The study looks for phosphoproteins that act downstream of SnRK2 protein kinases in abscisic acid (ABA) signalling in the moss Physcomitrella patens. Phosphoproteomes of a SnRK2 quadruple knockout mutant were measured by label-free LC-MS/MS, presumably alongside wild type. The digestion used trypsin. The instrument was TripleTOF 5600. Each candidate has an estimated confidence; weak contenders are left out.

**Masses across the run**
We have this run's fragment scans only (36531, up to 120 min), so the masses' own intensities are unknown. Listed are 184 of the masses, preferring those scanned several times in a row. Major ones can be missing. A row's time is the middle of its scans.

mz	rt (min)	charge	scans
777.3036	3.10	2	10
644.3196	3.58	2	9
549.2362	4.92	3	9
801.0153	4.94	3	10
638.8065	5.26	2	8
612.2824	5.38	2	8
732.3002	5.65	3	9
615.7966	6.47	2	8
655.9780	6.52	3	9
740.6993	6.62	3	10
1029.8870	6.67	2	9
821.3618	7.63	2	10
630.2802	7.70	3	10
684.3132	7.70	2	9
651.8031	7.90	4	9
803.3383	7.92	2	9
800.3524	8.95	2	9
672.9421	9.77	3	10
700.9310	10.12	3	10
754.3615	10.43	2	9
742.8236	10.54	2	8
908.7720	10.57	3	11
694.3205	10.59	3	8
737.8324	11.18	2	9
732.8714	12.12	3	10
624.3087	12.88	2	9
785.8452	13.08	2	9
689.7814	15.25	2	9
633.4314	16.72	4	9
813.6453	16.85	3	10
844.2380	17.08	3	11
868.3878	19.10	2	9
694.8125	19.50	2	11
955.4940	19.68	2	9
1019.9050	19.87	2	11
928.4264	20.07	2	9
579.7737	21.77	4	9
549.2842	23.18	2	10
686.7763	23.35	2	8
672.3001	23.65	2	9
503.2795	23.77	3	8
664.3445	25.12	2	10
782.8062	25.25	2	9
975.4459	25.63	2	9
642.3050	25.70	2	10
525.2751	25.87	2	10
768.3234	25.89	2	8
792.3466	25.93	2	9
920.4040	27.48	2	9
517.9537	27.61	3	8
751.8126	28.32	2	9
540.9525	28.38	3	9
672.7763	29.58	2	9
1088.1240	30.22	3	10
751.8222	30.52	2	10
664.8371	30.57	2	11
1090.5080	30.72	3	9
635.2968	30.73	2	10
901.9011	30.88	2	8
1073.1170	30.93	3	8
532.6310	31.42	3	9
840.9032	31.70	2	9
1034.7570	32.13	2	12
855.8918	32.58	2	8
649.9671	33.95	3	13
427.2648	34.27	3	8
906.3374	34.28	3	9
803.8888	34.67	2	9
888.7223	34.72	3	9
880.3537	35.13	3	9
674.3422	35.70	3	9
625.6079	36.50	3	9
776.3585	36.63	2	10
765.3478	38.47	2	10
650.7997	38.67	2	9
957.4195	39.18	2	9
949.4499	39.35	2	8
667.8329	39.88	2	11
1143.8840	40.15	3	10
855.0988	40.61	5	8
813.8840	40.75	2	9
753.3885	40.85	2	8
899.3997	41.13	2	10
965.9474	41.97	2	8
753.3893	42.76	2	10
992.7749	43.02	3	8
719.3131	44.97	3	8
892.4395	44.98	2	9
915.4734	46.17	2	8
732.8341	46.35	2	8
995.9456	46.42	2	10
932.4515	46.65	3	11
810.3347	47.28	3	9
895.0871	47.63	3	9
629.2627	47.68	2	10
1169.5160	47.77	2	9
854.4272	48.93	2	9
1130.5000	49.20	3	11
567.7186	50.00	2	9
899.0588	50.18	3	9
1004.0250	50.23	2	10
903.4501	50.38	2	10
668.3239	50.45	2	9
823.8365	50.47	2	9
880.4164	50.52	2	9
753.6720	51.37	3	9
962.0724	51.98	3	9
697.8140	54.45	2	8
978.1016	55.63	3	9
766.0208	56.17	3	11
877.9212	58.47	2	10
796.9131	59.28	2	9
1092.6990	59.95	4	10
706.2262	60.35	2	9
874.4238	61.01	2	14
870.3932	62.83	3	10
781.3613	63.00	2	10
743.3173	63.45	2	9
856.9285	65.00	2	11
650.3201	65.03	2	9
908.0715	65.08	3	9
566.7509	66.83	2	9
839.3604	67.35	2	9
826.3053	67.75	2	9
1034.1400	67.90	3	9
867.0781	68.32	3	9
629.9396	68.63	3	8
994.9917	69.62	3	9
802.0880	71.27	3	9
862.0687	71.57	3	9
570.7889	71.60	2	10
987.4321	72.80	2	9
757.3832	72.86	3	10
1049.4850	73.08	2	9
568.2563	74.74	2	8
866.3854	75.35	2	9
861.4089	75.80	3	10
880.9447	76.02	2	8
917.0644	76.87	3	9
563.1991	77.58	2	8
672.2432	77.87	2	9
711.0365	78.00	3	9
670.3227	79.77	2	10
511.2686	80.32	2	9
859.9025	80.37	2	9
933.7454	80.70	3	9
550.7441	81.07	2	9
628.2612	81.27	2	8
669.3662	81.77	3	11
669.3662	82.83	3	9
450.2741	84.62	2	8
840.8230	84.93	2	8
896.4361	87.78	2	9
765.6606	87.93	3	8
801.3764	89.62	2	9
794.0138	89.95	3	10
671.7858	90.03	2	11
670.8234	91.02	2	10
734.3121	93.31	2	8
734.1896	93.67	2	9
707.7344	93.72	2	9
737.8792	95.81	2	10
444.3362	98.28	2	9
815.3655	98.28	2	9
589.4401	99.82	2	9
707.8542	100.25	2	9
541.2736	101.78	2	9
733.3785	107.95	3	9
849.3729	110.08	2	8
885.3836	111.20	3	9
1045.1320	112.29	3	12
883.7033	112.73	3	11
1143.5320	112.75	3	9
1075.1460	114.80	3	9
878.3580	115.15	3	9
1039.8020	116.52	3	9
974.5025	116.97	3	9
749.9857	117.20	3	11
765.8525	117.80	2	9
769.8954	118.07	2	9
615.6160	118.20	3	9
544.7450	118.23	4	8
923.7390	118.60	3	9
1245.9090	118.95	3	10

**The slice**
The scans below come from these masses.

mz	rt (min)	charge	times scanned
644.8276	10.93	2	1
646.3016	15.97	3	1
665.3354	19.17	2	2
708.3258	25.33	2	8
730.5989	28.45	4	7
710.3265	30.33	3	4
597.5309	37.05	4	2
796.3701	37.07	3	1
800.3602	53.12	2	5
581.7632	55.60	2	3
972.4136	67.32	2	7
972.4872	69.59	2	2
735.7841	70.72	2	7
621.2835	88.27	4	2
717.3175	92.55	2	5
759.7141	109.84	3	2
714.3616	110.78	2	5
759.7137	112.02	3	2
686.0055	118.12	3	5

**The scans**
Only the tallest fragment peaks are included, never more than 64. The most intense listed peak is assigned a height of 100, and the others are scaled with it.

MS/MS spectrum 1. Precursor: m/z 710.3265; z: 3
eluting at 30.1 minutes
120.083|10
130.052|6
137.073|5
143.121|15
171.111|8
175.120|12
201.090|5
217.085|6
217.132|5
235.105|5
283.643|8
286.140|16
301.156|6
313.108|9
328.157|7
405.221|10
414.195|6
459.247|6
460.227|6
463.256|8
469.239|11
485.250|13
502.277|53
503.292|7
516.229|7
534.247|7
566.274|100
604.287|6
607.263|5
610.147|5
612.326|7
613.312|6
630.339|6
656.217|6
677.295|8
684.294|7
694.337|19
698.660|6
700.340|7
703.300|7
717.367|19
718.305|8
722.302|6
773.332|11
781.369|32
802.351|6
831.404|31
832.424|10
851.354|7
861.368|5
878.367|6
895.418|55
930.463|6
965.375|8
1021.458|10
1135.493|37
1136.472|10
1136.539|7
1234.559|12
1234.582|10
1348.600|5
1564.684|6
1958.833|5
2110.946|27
Annotation:
* 566.274 = y(4)
* 895.418 = y(7)
* 502.277 = y(4)-CH4SO
* 1135.493 = b(10)
* 781.369 = y(6)
* 717.367 = y(6)-CH4SO
* 694.337 = y(5)
* 286.140 = b(3)
* 1234.559 = b(11)
* 175.120 = y(1)
* 773.332 = b(14)-H2O++
* 120.083 = imm. F
* 1021.458 = b(9)
* 283.643 = y(4)++
* 171.111 = b(2)
* 534.247 = b(5)
* 630.339 = y(5)-CH4SO
* 1958.833 = y(16)
* 1348.600 = b(12)
Leading candidate: GLDFTKDDENVNSQPFM(+15.99)R
Estimated probability: 98%

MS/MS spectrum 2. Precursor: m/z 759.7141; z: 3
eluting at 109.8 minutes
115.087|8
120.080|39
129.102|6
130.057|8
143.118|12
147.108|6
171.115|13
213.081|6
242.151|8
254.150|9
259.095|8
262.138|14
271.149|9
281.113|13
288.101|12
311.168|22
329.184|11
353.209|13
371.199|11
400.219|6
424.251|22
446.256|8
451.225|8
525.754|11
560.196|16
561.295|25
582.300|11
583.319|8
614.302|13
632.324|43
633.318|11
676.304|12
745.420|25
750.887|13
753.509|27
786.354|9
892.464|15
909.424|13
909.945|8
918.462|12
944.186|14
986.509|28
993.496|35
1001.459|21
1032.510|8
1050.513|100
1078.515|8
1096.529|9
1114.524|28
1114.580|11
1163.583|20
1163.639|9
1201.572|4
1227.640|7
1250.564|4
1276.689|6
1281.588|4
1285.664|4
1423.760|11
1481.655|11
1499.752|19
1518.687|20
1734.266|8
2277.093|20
Annotation:
* 1050.513 = y(10)
* 632.324 = y(6)
* 993.496 = y(9)
* 1114.524 = b(12)
* 745.420 = y(7)
* 561.295 = y(5)
* 424.251 = b(5)-H2O
* 311.168 = b(4)-H2O
* 1001.459 = b(11)
* 1163.583 = y(11)
* 262.138 = y(2)
* 909.424 = y(18)-H2O++
* 171.115 = b(2)
* 143.118 = a(2)
* 582.300 = y(11)++
* 525.754 = y(10)++
* 329.184 = b(4)
* 1096.529 = b(12)-H2O
* 1032.510 = y(10)-H2O
* 242.151 = b(3)
* 446.256 = y(4)
* 1227.640 = b(13)
* 129.102 = y(1)-H2O
* 1276.689 = y(12)
Leading candidate: AVASISAGNDDLIGTM(+15.99)IADAIDK
Estimated probability: 99%

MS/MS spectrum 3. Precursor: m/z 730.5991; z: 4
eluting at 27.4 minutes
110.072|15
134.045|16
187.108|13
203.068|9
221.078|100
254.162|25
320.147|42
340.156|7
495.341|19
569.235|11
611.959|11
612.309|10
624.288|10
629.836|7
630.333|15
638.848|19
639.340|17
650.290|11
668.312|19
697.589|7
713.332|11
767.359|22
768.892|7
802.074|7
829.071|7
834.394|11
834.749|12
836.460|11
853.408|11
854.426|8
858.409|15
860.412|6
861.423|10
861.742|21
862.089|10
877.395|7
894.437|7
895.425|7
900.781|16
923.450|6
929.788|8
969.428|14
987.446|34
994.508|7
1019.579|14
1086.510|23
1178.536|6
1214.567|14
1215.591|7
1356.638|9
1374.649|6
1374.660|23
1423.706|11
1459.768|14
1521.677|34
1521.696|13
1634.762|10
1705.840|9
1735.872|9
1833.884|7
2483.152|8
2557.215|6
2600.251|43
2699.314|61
Annotation:
* 221.078 = y(2)
* 2699.314 = b(24)
* 2600.251 = b(23)
* 320.147 = y(3)
* 987.446 = y(9)
* 254.162 = b(2)
* 1086.510 = y(10)
* 638.848 = b(12)-H3PO4++
* 495.341 = b(4)
* 134.045 = y(1)
* 110.072 = imm. H
* 858.409 = y(8)
* 969.428 = y(9)-H2O
* 1214.567 = y(11)
* 1019.579 = b(9)-H3PO4
* 187.108 = int VS
* 1521.696 = b(13)
* 611.959 = b(16)+++
* 1423.706 = b(13)-H3PO4
* 853.408 = b(15)++
* 834.394 = b(22)+++
* 1634.762 = b(14)
* 1356.638 = b(12)-H2O
* 1735.872 = b(16)-H3PO4
* 1705.840 = b(15)
* 203.068 = y(2)-H2O
* 2483.152 = b(22)-H2O
* 1833.884 = b(16)
* 768.892 = b(14)-H3PO4++
* 1374.649 = b(12)
Leading candidate: RPLKPS(+79.97)RSDAADM(+15.99)LAQVESNHTVVSD
Estimated probability: 50%
Competing matches: RPLKPSRS(+79.97)DAADM(+15.99)LAQVESNHTVVSD 50%

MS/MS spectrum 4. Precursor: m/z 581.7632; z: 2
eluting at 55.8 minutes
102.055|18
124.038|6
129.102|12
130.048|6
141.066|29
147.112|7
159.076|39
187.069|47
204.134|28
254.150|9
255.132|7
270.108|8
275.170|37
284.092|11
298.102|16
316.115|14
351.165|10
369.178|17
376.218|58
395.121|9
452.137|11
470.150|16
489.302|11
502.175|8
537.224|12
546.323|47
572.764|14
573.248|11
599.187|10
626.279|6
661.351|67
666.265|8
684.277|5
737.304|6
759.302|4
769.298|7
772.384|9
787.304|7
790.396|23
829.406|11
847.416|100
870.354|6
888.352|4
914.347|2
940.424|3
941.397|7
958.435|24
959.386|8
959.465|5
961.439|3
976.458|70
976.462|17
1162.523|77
Annotation:
* 847.416 = y(9)
* 1162.523 = p
* 976.458 = y(10)
* 661.351 = y(7)
* 376.218 = y(4)
* 546.323 = y(6)
* 187.069 = b(2)
* 159.076 = a(2)
* 275.170 = y(3)
* 204.134 = y(2)
* 958.435 = y(10)-H2O
* 790.396 = y(8)
* 102.055 = imm. E
* 298.102 = b(3)-H2O
* 572.764 = p-H2O++
* 316.115 = b(3)
* 129.102 = y(1)-H2O
* 489.302 = y(5)
* 829.406 = y(9)-H2O
* 573.248 = p-NH3++
* 599.187 = b(6)-H2O
* 772.384 = y(8)-H2O
* 502.175 = b(5)
* 959.386 = b(10)
* 769.298 = b(8)-H2O
* 147.112 = y(1)
* 941.397 = b(10)-H2O
* 787.304 = b(8)
* 870.354 = b(9)-H2O
* 888.352 = b(9)
Leading candidate: GEEGEDGLTAGK
Estimated probability: 99%

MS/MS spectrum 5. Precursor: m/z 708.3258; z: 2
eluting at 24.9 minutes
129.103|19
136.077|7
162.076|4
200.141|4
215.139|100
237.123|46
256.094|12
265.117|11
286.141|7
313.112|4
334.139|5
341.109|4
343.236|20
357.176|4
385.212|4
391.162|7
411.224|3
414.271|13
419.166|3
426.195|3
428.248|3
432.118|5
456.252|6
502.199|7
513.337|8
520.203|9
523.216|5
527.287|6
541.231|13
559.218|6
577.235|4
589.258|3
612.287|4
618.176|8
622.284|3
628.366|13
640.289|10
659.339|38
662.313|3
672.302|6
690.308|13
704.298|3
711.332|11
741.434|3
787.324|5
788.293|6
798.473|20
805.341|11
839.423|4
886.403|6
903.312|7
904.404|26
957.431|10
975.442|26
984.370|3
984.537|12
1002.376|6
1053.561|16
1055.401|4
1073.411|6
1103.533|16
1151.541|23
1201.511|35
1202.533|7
Annotation:
* 215.139 = y(2)
* 237.123 = a(2)
* 659.339 = p-H3PO4++
* 1201.511 = b(11)
* 975.442 = b(10)-H3PO4
* 904.404 = b(9)-H3PO4
* 1151.541 = y(11)
* 798.473 = y(8)
* 343.236 = y(3)
* 1103.533 = b(11)-H3PO4
* 1053.561 = y(11)-H3PO4
* 628.366 = y(6)
* 414.271 = y(4)
* 690.308 = b(7)-H3PO4
* 984.537 = y(10)
* 265.117 = b(2)
* 805.341 = b(8)-H3PO4
* 520.203 = b(5)-H3PO4
* 618.176 = b(5)
* 513.337 = y(5)
* 391.162 = b(4)-H3PO4
* 136.077 = imm. Y
* 286.141 = int GLD
* 903.312 = b(8)
* 527.287 = y(11)-H3PO4++
* 1002.376 = b(9)
* 788.293 = b(7)
* 1073.411 = b(10)
* 432.118 = b(3)
* 334.139 = b(3)-H3PO4
* 200.141 = int AK
* 577.235 = b(6)-H3PO4
* 1055.401 = b(10)-H2O
* 357.176 = int GEGL
* 984.370 = b(9)-H2O
Leading candidate: TYS(+79.97)GEGLDVAKPV
Estimated probability: 99%

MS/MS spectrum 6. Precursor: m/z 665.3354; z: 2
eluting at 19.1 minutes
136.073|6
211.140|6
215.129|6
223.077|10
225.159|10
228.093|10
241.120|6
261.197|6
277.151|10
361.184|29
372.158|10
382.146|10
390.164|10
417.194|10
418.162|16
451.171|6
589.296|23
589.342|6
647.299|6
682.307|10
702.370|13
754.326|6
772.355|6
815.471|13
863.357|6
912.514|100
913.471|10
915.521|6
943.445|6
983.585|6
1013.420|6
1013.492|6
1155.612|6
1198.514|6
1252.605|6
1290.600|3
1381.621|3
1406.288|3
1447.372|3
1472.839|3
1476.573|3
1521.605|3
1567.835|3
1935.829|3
Annotation:
* 912.514 = y(8)
* 361.184 = y(3)
* 589.296 = y(5)
* 418.162 = b(5)
* 702.370 = y(6)
* 815.471 = y(7)
* 390.164 = a(5)
* 1155.612 = y(11)
Leading candidate: SSDGAPLILDGER
Estimated probability: 99%

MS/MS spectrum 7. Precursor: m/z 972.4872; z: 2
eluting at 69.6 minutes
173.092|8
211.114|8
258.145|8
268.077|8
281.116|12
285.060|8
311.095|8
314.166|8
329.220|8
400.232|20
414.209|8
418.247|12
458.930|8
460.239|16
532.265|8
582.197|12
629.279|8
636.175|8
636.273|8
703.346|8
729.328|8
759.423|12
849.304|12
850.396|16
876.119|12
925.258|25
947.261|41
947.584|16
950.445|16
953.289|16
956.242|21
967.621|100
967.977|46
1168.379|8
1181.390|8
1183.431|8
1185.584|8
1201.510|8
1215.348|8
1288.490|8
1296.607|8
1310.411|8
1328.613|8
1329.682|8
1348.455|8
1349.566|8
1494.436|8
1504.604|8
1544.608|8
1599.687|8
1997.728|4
Annotation: none
Leading candidate: no confident match

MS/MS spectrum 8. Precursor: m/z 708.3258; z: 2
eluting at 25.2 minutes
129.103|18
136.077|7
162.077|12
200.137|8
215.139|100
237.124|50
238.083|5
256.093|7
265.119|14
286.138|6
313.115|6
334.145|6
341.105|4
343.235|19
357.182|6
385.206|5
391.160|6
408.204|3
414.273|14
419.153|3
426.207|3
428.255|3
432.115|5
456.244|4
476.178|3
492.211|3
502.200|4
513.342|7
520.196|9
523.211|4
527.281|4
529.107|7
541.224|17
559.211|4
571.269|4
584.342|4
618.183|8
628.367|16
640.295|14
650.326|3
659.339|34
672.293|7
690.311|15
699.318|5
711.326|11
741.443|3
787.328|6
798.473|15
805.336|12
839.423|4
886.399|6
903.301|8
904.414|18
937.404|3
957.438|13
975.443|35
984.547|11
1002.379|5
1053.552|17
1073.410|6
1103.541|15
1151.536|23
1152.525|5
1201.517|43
Same precursor as scan 5 and at about the same time. Shared peaks include scan 5's y(2), y(3), y(4), y(5), y(6), y(8), y(10) and y(11).
Annotation:
* 215.139 = y(2)
* 237.124 = a(2)
* 1201.517 = b(11)
* 975.443 = b(10)-H3PO4
* 659.339 = p-H3PO4++
* 1151.536 = y(11)
* 343.235 = y(3)
* 904.414 = b(9)-H3PO4
* 1053.552 = y(11)-H3PO4
* 628.367 = y(6)
* 690.311 = b(7)-H3PO4
* 798.473 = y(8)
* 1103.541 = b(11)-H3PO4
* 265.119 = b(2)
* 414.273 = y(4)
* 805.336 = b(8)-H3PO4
* 984.547 = y(10)
* 520.196 = b(5)-H3PO4
* 903.301 = b(8)
* 618.183 = b(5)
* 513.342 = y(5)
* 136.077 = imm. Y
* 1073.410 = b(10)
* 286.138 = int GLD
* 334.145 = b(3)-H3PO4
* 391.160 = b(4)-H3PO4
* 385.206 = int GLDV
* 432.115 = b(3)
* 1002.379 = b(9)
* 699.318 = p-H2O++
* 527.281 = y(11)-H3PO4++
* 741.443 = y(7)
Leading candidate: TYS(+79.97)GEGLDVAKPV
Estimated probability: 99%

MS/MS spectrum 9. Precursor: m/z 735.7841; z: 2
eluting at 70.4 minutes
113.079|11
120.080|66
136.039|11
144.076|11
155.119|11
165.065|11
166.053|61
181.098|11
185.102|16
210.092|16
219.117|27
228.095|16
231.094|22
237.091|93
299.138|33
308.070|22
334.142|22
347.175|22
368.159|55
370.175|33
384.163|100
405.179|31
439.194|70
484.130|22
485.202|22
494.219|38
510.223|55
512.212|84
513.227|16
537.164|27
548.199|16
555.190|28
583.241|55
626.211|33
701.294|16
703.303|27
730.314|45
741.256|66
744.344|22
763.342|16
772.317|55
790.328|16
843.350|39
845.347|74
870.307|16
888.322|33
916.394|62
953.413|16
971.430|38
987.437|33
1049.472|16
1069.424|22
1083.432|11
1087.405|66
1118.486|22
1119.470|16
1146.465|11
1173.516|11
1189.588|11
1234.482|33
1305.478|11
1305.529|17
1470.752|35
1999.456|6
Annotation:
* 384.163 = y(3)
* 237.091 = y(2)
* 512.212 = y(4)
* 845.347 = y(7)
* 741.256 = b(8)
* 120.080 = imm. F
* 1087.405 = b(11)
* 916.394 = y(8)
* 166.053 = y(1)
* 730.314 = y(6)
* 1234.482 = b(12)
* 626.211 = b(7)
* 299.138 = b(4)-H3PO4
* 987.437 = y(9)
* 888.322 = b(9)
* 405.179 = int AADF
* 555.190 = b(6)
* 537.164 = b(6)-H2O
* 308.070 = b(3)-H2O
* 334.142 = int ADF
* 347.175 = int FAQ
* 1305.529 = b(13)
* 228.095 = b(3)-H3PO4
* 790.328 = b(9)-H3PO4
* 870.307 = b(9)-H2O
Leading candidate: ASS(+79.97)ASAADFAQFAM(+15.99)
Estimated probability: 70%
Competing matches: AS(+79.97)SASAADFAQFAM(+15.99) 30%

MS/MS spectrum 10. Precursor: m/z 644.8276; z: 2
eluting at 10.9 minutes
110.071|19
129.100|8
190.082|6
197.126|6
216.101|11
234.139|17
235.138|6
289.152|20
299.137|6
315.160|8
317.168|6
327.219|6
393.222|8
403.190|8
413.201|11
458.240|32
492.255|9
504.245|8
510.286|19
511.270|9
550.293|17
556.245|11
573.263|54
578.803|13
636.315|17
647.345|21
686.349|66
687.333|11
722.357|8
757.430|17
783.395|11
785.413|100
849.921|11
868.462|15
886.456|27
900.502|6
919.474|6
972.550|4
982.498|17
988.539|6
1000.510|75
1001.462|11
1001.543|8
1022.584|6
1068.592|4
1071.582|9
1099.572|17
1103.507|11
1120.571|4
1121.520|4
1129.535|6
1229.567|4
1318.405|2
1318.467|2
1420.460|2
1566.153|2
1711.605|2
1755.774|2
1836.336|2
Annotation:
* 785.413 = b(7)
* 1000.510 = b(9)
* 686.349 = b(6)
* 573.263 = b(5)
* 458.240 = b(4)
* 886.456 = b(8)
* 289.152 = y(4)
* 982.498 = b(9)-H2O
* 550.293 = b(10)++
* 636.315 = p-NH3++
* 1099.572 = b(10)
* 868.462 = b(8)-H2O
* 578.803 = b(11)++
* 216.101 = int TN
* 556.245 = b(5)-NH3
* 1071.582 = a(10)
* 403.190 = y(5)
* 504.245 = y(6)
* 190.082 = y(3)
Leading candidate: RSVDDLVTNVGGG
Estimated probability: 99%

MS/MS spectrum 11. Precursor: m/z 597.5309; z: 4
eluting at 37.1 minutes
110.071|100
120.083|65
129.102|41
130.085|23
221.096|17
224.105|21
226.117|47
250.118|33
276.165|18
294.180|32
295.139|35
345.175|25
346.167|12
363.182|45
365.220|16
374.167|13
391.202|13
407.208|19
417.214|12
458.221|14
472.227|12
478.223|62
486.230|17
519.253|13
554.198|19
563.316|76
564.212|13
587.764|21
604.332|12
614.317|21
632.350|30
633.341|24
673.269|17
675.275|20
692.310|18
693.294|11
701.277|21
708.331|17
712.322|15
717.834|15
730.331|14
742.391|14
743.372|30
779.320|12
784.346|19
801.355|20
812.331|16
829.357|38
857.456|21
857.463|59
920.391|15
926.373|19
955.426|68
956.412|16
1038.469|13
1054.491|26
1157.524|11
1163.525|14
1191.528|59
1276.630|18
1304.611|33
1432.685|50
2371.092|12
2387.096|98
Annotation:
* 110.071 = imm. H
* 2387.096 = p
* 563.316 = y(5)
* 955.426 = y(8)
* 120.083 = imm. F
* 478.223 = y(8)++
* 1191.528 = b(9)
* 1432.685 = b(11)
* 226.117 = int PQ
* 129.102 = y(1)-H2O
* 829.357 = b(6)
* 1304.611 = b(10)
* 294.180 = y(2)
* 632.350 = y(6)-H3PO4
* 1054.491 = b(8)
* 130.085 = y(1)-NH3
* 857.456 = y(8)-H3PO4
* 587.764 = b(9)-NH3++
* 675.275 = b(5)-NH3
* 554.198 = int DWDH
* 692.310 = b(5)
* 1276.630 = a(10)
* 276.165 = b(2)
* 708.331 = b(11)-NH3++
* 365.220 = y(3)
* 812.331 = b(6)-NH3
* 730.331 = y(6)
* 374.167 = b(3)-NH3
* 1038.469 = b(17)-H2O++
* 564.212 = int FDWD
* 391.202 = b(3)
* 417.214 = int PTAF
Leading candidate: KFDWDHPQHLQPQS(+79.97)PTAFK
Estimated probability: 99%

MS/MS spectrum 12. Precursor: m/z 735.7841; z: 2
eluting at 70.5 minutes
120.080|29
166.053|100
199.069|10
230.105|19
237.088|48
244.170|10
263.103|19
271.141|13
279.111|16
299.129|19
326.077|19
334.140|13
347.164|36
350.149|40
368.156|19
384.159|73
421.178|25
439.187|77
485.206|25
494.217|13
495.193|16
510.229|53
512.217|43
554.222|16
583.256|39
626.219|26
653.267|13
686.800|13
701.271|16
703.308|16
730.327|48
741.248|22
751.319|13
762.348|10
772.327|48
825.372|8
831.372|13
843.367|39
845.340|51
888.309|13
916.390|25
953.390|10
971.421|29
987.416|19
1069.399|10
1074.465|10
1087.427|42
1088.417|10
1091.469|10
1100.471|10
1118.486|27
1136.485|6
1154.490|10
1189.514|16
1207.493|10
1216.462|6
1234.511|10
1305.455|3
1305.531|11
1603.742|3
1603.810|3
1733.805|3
Annotation:
* 166.053 = y(1)
* 384.159 = y(3)
* 845.340 = y(7)
* 237.088 = y(2)
* 730.327 = y(6)
* 512.217 = y(4)
* 1087.427 = b(11)
* 583.256 = y(5)
* 120.080 = imm. F
* 626.219 = b(7)
* 916.390 = y(8)
* 741.248 = b(8)
* 326.077 = b(3)
* 299.129 = b(4)-H3PO4
* 263.103 = int DF
* 987.416 = y(9)
* 495.193 = y(4)-NH3
* 334.140 = int ADF
* 686.800 = p-H3PO4++
* 888.309 = b(9)
* 1305.531 = b(13)
* 1069.399 = b(11)-H2O
* 1074.465 = y(10)
* 1136.485 = b(12)-H3PO4
* 1216.462 = b(12)-H2O
Leading candidate: ASS(+79.97)ASAADFAQFAM(+15.99)
Estimated probability: 55%
Competing matches: AS(+79.97)SASAADFAQFAM(+15.99) 40%

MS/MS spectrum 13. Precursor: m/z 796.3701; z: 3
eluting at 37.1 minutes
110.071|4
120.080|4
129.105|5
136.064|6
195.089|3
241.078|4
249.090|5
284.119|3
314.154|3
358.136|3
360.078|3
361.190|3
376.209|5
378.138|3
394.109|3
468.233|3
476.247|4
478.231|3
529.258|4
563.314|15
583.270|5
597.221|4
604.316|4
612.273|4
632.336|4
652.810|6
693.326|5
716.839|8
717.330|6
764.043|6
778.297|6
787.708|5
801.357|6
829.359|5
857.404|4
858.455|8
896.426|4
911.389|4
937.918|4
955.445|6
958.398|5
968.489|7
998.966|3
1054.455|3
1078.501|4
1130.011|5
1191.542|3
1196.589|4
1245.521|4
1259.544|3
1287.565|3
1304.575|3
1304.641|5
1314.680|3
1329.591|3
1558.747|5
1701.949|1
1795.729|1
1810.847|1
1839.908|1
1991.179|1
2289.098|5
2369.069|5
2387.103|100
The same neutral mass as scan 11, at another charge and at about the same time. The peaks in common include that scan's b(6), b(9), y(5) and y(8).
Annotation:
* 2387.103 = p
* 563.314 = y(5)
* 716.839 = b(11)++
* 652.810 = b(10)++
* 955.445 = y(8)
* 829.359 = b(6)
* 1130.011 = y(18)++
* 1304.641 = b(10)
* 1558.747 = y(13)
* 110.071 = imm. H
* 120.080 = imm. F
* 632.336 = y(6)-H3PO4
* 1196.589 = y(10)
* 1054.455 = b(8)
* 998.966 = y(16)++
* 1191.542 = b(9)
* 1287.565 = b(10)-NH3
* 1810.847 = y(15)
Leading candidate: KFDWDHPQHLQPQS(+79.97)PTAFK
Estimated probability: 99%

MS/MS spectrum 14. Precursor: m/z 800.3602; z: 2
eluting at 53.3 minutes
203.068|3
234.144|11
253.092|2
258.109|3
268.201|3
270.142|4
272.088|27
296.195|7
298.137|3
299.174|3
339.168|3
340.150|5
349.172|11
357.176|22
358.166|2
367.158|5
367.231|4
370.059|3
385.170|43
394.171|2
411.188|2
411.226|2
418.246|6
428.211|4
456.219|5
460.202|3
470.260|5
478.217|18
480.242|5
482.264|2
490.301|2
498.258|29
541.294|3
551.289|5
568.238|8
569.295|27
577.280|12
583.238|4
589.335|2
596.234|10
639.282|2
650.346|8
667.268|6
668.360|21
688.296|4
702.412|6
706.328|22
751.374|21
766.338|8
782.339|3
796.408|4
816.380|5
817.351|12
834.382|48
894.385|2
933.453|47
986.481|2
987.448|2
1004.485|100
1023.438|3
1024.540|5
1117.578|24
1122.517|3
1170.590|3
Annotation:
* 1004.485 = y(9)
* 834.382 = y(7)
* 933.453 = y(8)
* 385.170 = b(4)-H3PO4
* 498.258 = b(5)-H3PO4
* 272.088 = b(3)-H3PO4
* 569.295 = b(6)-H3PO4
* 1117.578 = y(10)
* 706.328 = y(6)
* 357.176 = int VQE
* 668.360 = b(7)-H3PO4
* 751.374 = p-H3PO4++
* 478.217 = y(4)
* 817.351 = y(7)-NH3
* 577.280 = y(5)
* 234.144 = y(2)
* 349.172 = y(3)
* 596.234 = b(5)
* 766.338 = b(7)
* 650.346 = y(12)-H3PO4++
* 568.238 = a(5)
* 667.268 = b(6)
* 816.380 = y(7)-H2O
* 1024.540 = b(10)-H3PO4
* 428.211 = int AVQE
* 796.408 = b(8)-H3PO4
* 460.202 = y(4)-H2O
* 258.109 = int QE
* 1023.438 = b(9)
* 339.168 = int VQE-H2O
* 370.059 = b(3)
* 1122.517 = b(10)
* 203.068 = b(2)
* 299.174 = int AVQ
* 987.448 = y(9)-NH3
* 894.385 = b(8)
* 986.481 = y(9)-H2O
* 394.171 = int S(+79.97)LL
Leading candidate: SDS(+79.97)LLAVQEVEDSK
Estimated probability: 95%

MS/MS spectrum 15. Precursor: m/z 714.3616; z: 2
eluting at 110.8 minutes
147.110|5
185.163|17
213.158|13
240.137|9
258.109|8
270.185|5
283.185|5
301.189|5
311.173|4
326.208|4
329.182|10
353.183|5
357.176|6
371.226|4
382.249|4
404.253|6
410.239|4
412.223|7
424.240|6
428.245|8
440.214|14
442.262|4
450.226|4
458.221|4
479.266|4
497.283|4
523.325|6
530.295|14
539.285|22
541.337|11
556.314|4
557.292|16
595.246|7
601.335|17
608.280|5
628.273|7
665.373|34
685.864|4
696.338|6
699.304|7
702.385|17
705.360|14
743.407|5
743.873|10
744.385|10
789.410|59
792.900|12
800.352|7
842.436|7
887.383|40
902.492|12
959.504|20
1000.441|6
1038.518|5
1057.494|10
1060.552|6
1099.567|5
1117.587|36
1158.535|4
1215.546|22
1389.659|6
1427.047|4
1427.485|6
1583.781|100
Annotation:
* 789.410 = y(9)-H3PO4
* 887.383 = y(9)
* 1117.587 = y(13)-H3PO4
* 665.373 = p-H3PO4++
* 1215.546 = y(13)
* 959.504 = y(11)-H3PO4
* 601.335 = y(7)-H3PO4
* 185.163 = a(2)
* 702.385 = y(8)-H3PO4
* 530.295 = y(6)-H3PO4
* 705.360 = p-H2O++
* 213.158 = b(2)
* 902.492 = y(10)-H3PO4
* 541.337 = b(6)
* 1057.494 = y(11)
* 329.182 = int GTGI
* 428.245 = b(5)
* 800.352 = y(8)
* 699.304 = y(7)
* 628.273 = y(6)
* 404.253 = y(4)
* 523.325 = b(6)-H2O
* 1060.552 = y(12)-H3PO4
* 608.280 = y(13)++
* 270.185 = b(3)
* 147.110 = y(1)
* 410.239 = b(5)-H2O
* 371.226 = b(4)
* 1158.535 = y(12)
Leading candidate: LVGTGISTAGS(+79.97)TGVK
Estimated probability: 90%
Competing matches: LVGTGISTAGST(+79.97)GVK 10%

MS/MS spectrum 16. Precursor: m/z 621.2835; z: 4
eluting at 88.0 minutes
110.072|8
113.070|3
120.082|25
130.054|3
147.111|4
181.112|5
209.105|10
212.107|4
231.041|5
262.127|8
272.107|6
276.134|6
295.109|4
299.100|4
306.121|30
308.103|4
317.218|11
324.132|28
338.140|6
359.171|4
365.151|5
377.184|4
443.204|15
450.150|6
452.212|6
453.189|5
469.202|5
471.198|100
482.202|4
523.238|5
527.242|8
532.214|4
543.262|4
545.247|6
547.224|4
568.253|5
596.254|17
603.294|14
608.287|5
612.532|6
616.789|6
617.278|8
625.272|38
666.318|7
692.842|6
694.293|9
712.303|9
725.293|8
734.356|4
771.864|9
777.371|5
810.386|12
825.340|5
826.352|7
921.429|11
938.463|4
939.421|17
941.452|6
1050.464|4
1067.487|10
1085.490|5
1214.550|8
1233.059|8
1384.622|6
Annotation:
* 471.198 = b(4)
* 625.272 = b(6)
* 306.121 = b(3)-H2O
* 324.132 = b(3)
* 120.082 = imm. F
* 939.421 = y(6)
* 443.204 = a(4)
* 317.218 = y(3)
* 921.429 = y(6)-H2O
* 209.105 = b(2)
* 1067.487 = y(7)
* 771.864 = y(12)++
* 712.303 = b(7)
* 694.293 = b(7)-H2O
* 725.293 = y(4)
* 1214.550 = y(8)
* 110.072 = imm. H
* 826.352 = b(8)
* 276.134 = int FQ
* 616.789 = p-H2O++++
* 692.842 = y(10)++
* 453.189 = b(4)-H2O
* 568.253 = b(5)
* 734.356 = y(11)-H2O++
* 147.111 = y(1)
* 359.171 = int FQT-H2O
* 377.184 = int FQT
* 1050.464 = y(7)-NH3
Leading candidate: HADFPGSNNGTGLFQTIC(+305.07)GLK
Estimated probability: 90%

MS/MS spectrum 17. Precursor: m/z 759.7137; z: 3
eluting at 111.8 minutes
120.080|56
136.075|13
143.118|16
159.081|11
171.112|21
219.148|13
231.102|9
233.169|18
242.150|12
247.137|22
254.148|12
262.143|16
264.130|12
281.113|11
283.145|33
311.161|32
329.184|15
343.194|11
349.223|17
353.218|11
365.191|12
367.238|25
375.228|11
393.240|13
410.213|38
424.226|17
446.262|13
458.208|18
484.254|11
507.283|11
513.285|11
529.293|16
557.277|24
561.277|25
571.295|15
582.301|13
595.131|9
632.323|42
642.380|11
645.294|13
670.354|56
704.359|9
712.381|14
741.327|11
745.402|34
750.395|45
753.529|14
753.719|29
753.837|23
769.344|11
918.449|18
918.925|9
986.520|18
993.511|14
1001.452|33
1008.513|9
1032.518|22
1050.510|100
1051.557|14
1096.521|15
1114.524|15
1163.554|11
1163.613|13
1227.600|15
Same precursor as scan 2, but 2 min later. Shared peaks include that scan's b(11), b(12), y(2), y(4), y(6), y(9), y(10) and y(11)++.
Annotation:
* 1050.510 = y(10)
* 632.323 = y(6)
* 745.402 = y(7)
* 1001.452 = b(11)
* 753.719 = p-H2O+++
* 561.277 = y(5)
* 1032.518 = y(10)-H2O
* 171.112 = b(2)
* 918.449 = y(18)++
* 986.520 = y(10)-CH4SO
* 262.143 = y(2)
* 143.118 = a(2)
* 529.293 = b(6)
* 1096.521 = b(12)-H2O
* 1114.524 = b(12)
* 1227.600 = b(13)
* 329.184 = b(4)
* 993.511 = y(9)
* 1163.613 = y(11)
* 446.262 = y(4)
* 582.301 = y(11)++
* 242.150 = b(3)
* 375.228 = y(3)
Leading candidate: AVASISAGNDDLIGTM(+15.99)IADAIDK
Estimated probability: 99%

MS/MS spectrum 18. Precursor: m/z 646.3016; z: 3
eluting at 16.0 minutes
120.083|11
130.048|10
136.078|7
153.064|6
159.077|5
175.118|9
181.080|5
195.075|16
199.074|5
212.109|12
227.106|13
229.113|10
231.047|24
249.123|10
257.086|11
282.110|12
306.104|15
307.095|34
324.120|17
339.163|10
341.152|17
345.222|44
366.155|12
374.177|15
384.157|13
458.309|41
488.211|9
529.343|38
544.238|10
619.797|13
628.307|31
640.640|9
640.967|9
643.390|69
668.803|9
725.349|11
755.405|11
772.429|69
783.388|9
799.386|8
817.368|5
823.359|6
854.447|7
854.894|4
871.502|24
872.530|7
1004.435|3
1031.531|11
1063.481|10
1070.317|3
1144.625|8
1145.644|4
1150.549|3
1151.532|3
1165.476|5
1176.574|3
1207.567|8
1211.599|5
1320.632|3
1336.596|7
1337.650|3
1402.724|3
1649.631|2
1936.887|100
Annotation:
* 1936.887 = p
* 643.390 = y(6)
* 772.429 = y(7)
* 345.222 = y(3)
* 458.309 = y(4)
* 529.343 = y(5)
* 871.502 = y(8)
* 324.120 = b(3)-NH3
* 341.152 = b(3)
* 195.075 = b(2)-NH3
* 725.349 = y(11)++
* 120.083 = imm. F
* 755.405 = y(7)-NH3
* 175.118 = y(1)
* 488.211 = b(4)
* 668.803 = y(10)++
* 1336.596 = y(10)
* 1165.476 = b(8)
* 854.894 = y(13)-NH3++
Leading candidate: NPEFLGC(+305.07)VENALGIR
Estimated probability: 85%

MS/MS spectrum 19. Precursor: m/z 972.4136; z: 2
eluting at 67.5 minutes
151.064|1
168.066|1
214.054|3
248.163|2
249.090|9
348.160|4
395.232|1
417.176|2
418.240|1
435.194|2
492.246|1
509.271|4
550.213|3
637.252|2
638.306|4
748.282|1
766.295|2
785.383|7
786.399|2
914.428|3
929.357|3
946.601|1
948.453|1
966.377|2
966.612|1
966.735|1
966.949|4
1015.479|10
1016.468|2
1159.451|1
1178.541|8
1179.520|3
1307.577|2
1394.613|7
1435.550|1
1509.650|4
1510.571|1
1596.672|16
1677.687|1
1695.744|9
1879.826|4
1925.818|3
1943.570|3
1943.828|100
Annotation:
* 1943.828 = p
* 1596.672 = y(13)
* 1015.479 = y(8)
* 249.090 = b(2)
* 1695.744 = y(14)
* 1178.541 = y(9)
* 1394.613 = y(11)
* 785.383 = y(6)
* 348.160 = b(3)
* 1509.650 = y(12)
* 509.271 = y(4)
* 929.357 = b(8)
* 550.213 = b(5)
* 914.428 = y(7)
* 1307.577 = y(10)
* 248.163 = y(2)
* 417.176 = b(4)-H2O
* 637.252 = b(6)
* 766.295 = b(7)
* 435.194 = b(4)
* 395.232 = y(3)
* 748.282 = b(7)-H2O
* 1435.550 = b(12)
* 1159.451 = b(10)
* 492.246 = y(4)-NH3
Leading candidate: TM(+15.99)VSDSEYTEFENFTK
Estimated probability: 99%

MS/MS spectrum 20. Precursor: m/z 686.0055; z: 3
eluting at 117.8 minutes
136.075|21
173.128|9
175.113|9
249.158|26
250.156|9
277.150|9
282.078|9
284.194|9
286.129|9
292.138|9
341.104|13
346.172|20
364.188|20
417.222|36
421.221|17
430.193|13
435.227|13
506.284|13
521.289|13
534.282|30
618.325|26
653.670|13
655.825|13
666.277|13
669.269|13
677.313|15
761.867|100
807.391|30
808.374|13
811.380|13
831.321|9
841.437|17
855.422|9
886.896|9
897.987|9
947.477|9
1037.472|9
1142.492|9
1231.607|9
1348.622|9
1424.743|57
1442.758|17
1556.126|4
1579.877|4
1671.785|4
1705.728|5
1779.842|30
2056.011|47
Annotation:
* 761.867 = y(13)++
* 1424.743 = y(13)-H3PO4
* 534.282 = b(5)
* 807.391 = y(7)
* 1779.842 = y(16)
* 249.158 = a(2)
* 136.075 = imm. Y
* 346.172 = b(3)-H2O
* 364.188 = b(3)
* 841.437 = y(16)-H3PO4++
* 811.380 = y(14)++
* 435.227 = b(4)
* 277.150 = b(2)
* 897.987 = y(17)-H3PO4++
* 1231.607 = b(11)-H2O
Leading candidate: YISAVPPPTRS(+79.97)PPHVSDR
Estimated probability: 75%
Competing matches: YISAVPPPT(+79.97)RSPPHVSDR 5%; YISAVPPPTRSPPHVS(+79.97)DR 5%

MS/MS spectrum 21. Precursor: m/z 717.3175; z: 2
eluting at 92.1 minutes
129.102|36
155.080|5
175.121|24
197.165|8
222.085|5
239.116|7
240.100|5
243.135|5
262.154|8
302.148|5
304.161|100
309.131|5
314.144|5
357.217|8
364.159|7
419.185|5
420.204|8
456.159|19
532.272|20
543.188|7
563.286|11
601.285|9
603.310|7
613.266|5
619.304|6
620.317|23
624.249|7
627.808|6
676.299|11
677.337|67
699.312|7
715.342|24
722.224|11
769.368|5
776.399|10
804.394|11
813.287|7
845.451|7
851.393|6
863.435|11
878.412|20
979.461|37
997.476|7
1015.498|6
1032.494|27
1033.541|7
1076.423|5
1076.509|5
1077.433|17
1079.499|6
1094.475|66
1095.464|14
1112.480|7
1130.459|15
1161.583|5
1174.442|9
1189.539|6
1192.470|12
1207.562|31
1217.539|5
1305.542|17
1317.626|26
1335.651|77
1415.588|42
Annotation:
* 304.161 = y(2)
* 1094.475 = y(9)-H3PO4
* 979.461 = y(8)-H3PO4
* 1207.562 = y(10)-H3PO4
* 1032.494 = b(9)-H3PO4
* 175.121 = y(1)
* 715.342 = y(6)-H3PO4
* 532.272 = y(4)
* 878.412 = y(7)-H3PO4
* 1077.433 = y(8)
* 1305.542 = y(10)
* 1130.459 = b(9)
* 1192.470 = y(9)
* 804.394 = b(7)-H3PO4
* 601.285 = y(5)-H3PO4
* 1174.442 = y(9)-H2O
* 357.217 = b(3)
* 1112.480 = b(9)-H2O
* 603.310 = b(5)-H2O
* 419.185 = y(3)
Leading candidate: KIDTYNS(+79.97)LDER
Estimated probability: 99%

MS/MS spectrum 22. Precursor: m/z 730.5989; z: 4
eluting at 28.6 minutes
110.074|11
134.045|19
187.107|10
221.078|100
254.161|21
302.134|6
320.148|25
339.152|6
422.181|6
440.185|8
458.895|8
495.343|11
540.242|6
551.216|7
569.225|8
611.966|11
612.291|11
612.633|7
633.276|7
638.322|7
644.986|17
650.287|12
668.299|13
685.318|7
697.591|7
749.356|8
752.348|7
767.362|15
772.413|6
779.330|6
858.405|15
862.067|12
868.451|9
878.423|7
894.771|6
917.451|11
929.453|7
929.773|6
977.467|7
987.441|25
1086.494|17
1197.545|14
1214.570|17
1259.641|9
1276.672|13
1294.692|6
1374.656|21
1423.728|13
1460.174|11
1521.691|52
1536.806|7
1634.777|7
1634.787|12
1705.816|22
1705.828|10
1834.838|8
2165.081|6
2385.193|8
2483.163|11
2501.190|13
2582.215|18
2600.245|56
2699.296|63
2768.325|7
Annotation:
* 221.078 = y(2)
* 2699.296 = b(24)
* 2600.245 = b(23)
* 1521.691 = b(13)
* 987.441 = y(9)
* 320.148 = y(3)
* 1705.816 = b(15)
* 254.161 = b(2)
* 1374.656 = b(12)
* 134.045 = y(1)
* 2582.215 = b(23)-H2O
* 644.986 = b(17)+++
* 1086.494 = y(10)
* 1214.570 = y(11)
* 858.405 = y(8)
* 1197.545 = y(11)-NH3
* 1276.672 = b(12)-H3PO4
* 1423.728 = b(13)-H3PO4
* 2501.190 = b(22)
* 495.343 = b(4)
* 917.451 = b(16)++
* 611.966 = b(16)+++
* 110.074 = imm. H
* 2483.163 = b(22)-H2O
* 187.107 = int VS
* 868.451 = b(16)-H3PO4++
* 1259.641 = b(11)
* 458.895 = b(12)+++
* 752.348 = b(13)-H2O++
* 929.453 = b(25)+++
* 1634.777 = b(14)
* 2768.325 = b(25)-H2O
* 1536.806 = b(14)-H3PO4
* 2165.081 = b(20)-H3PO4
* 302.134 = y(3)-H2O
Leading candidate: RPLKPS(+79.97)RSDAADM(+15.99)LAQVESNHTVVSD
Estimated probability: 50%
Competing matches: RPLKPSRS(+79.97)DAADM(+15.99)LAQVESNHTVVSD 50%

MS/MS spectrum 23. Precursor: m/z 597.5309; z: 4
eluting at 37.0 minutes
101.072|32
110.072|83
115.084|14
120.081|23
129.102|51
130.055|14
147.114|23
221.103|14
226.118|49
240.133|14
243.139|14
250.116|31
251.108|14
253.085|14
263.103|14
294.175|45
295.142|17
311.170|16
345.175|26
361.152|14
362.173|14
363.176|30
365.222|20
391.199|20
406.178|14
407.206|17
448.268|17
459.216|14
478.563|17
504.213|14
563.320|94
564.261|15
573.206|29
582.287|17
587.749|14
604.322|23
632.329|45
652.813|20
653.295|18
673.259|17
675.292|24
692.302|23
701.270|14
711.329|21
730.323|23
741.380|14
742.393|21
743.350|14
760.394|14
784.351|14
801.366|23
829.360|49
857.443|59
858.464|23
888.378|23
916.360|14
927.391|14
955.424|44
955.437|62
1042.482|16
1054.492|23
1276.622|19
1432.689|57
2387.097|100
Same precursor as scan 11 and at about the same time. Recurring here: scan 11's b(6), b(8), b(11), y(2), y(3), y(5), y(6) and y(8).
Annotation:
* 2387.097 = p
* 563.320 = y(5)
* 110.072 = imm. H
* 857.443 = y(8)-H3PO4
* 1432.689 = b(11)
* 129.102 = y(1)-H2O
* 226.118 = int PQ
* 829.360 = b(6)
* 632.329 = y(6)-H3PO4
* 294.175 = y(2)
* 955.424 = y(8)
* 101.072 = imm. Q
* 363.176 = int HPQ
* 604.322 = int PQHLQ
* 120.081 = imm. F
* 147.114 = y(1)
* 692.302 = b(5)
* 730.323 = y(6)
* 801.366 = a(6)
* 1054.492 = b(8)
* 365.222 = y(3)
* 391.199 = b(3)
* 652.813 = b(10)++
* 587.749 = b(9)-NH3++
* 263.103 = int FD
* 406.178 = b(6)-H2O++
* 760.394 = y(7)-H3PO4
Leading candidate: KFDWDHPQHLQPQS(+79.97)PTAFK
Estimated probability: 99%

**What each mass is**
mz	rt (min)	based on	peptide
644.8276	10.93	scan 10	RSVDDLVTNVGGG
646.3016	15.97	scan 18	NPEFLGC(+305.07)VENALGIR
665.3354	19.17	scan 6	SSDGAPLILDGER
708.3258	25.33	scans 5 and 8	TYS(+79.97)GEGLDVAKPV
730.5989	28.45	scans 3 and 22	RPLKPS(+79.97)RSDAADM(+15.99)LAQVESNHTVVSD (site uncertain)
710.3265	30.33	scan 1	GLDFTKDDENVNSQPFM(+15.99)R
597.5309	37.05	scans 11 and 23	KFDWDHPQHLQPQS(+79.97)PTAFK
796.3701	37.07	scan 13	KFDWDHPQHLQPQS(+79.97)PTAFK
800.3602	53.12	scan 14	SDS(+79.97)LLAVQEVEDSK
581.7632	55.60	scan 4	GEEGEDGLTAGK
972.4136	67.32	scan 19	TM(+15.99)VSDSEYTEFENFTK
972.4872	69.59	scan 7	unassigned
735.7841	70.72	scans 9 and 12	ASS(+79.97)ASAADFAQFAM(+15.99) (site uncertain)
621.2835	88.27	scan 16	HADFPGSNNGTGLFQTIC(+305.07)GLK
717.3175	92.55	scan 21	KIDTYNS(+79.97)LDER
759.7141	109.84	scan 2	AVASISAGNDDLIGTM(+15.99)IADAIDK
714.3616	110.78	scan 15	LVGTGISTAGS(+79.97)TGVK (site uncertain)
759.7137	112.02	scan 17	AVASISAGNDDLIGTM(+15.99)IADAIDK
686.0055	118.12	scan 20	YISAVPPPTRS(+79.97)PPHVSDR (site uncertain)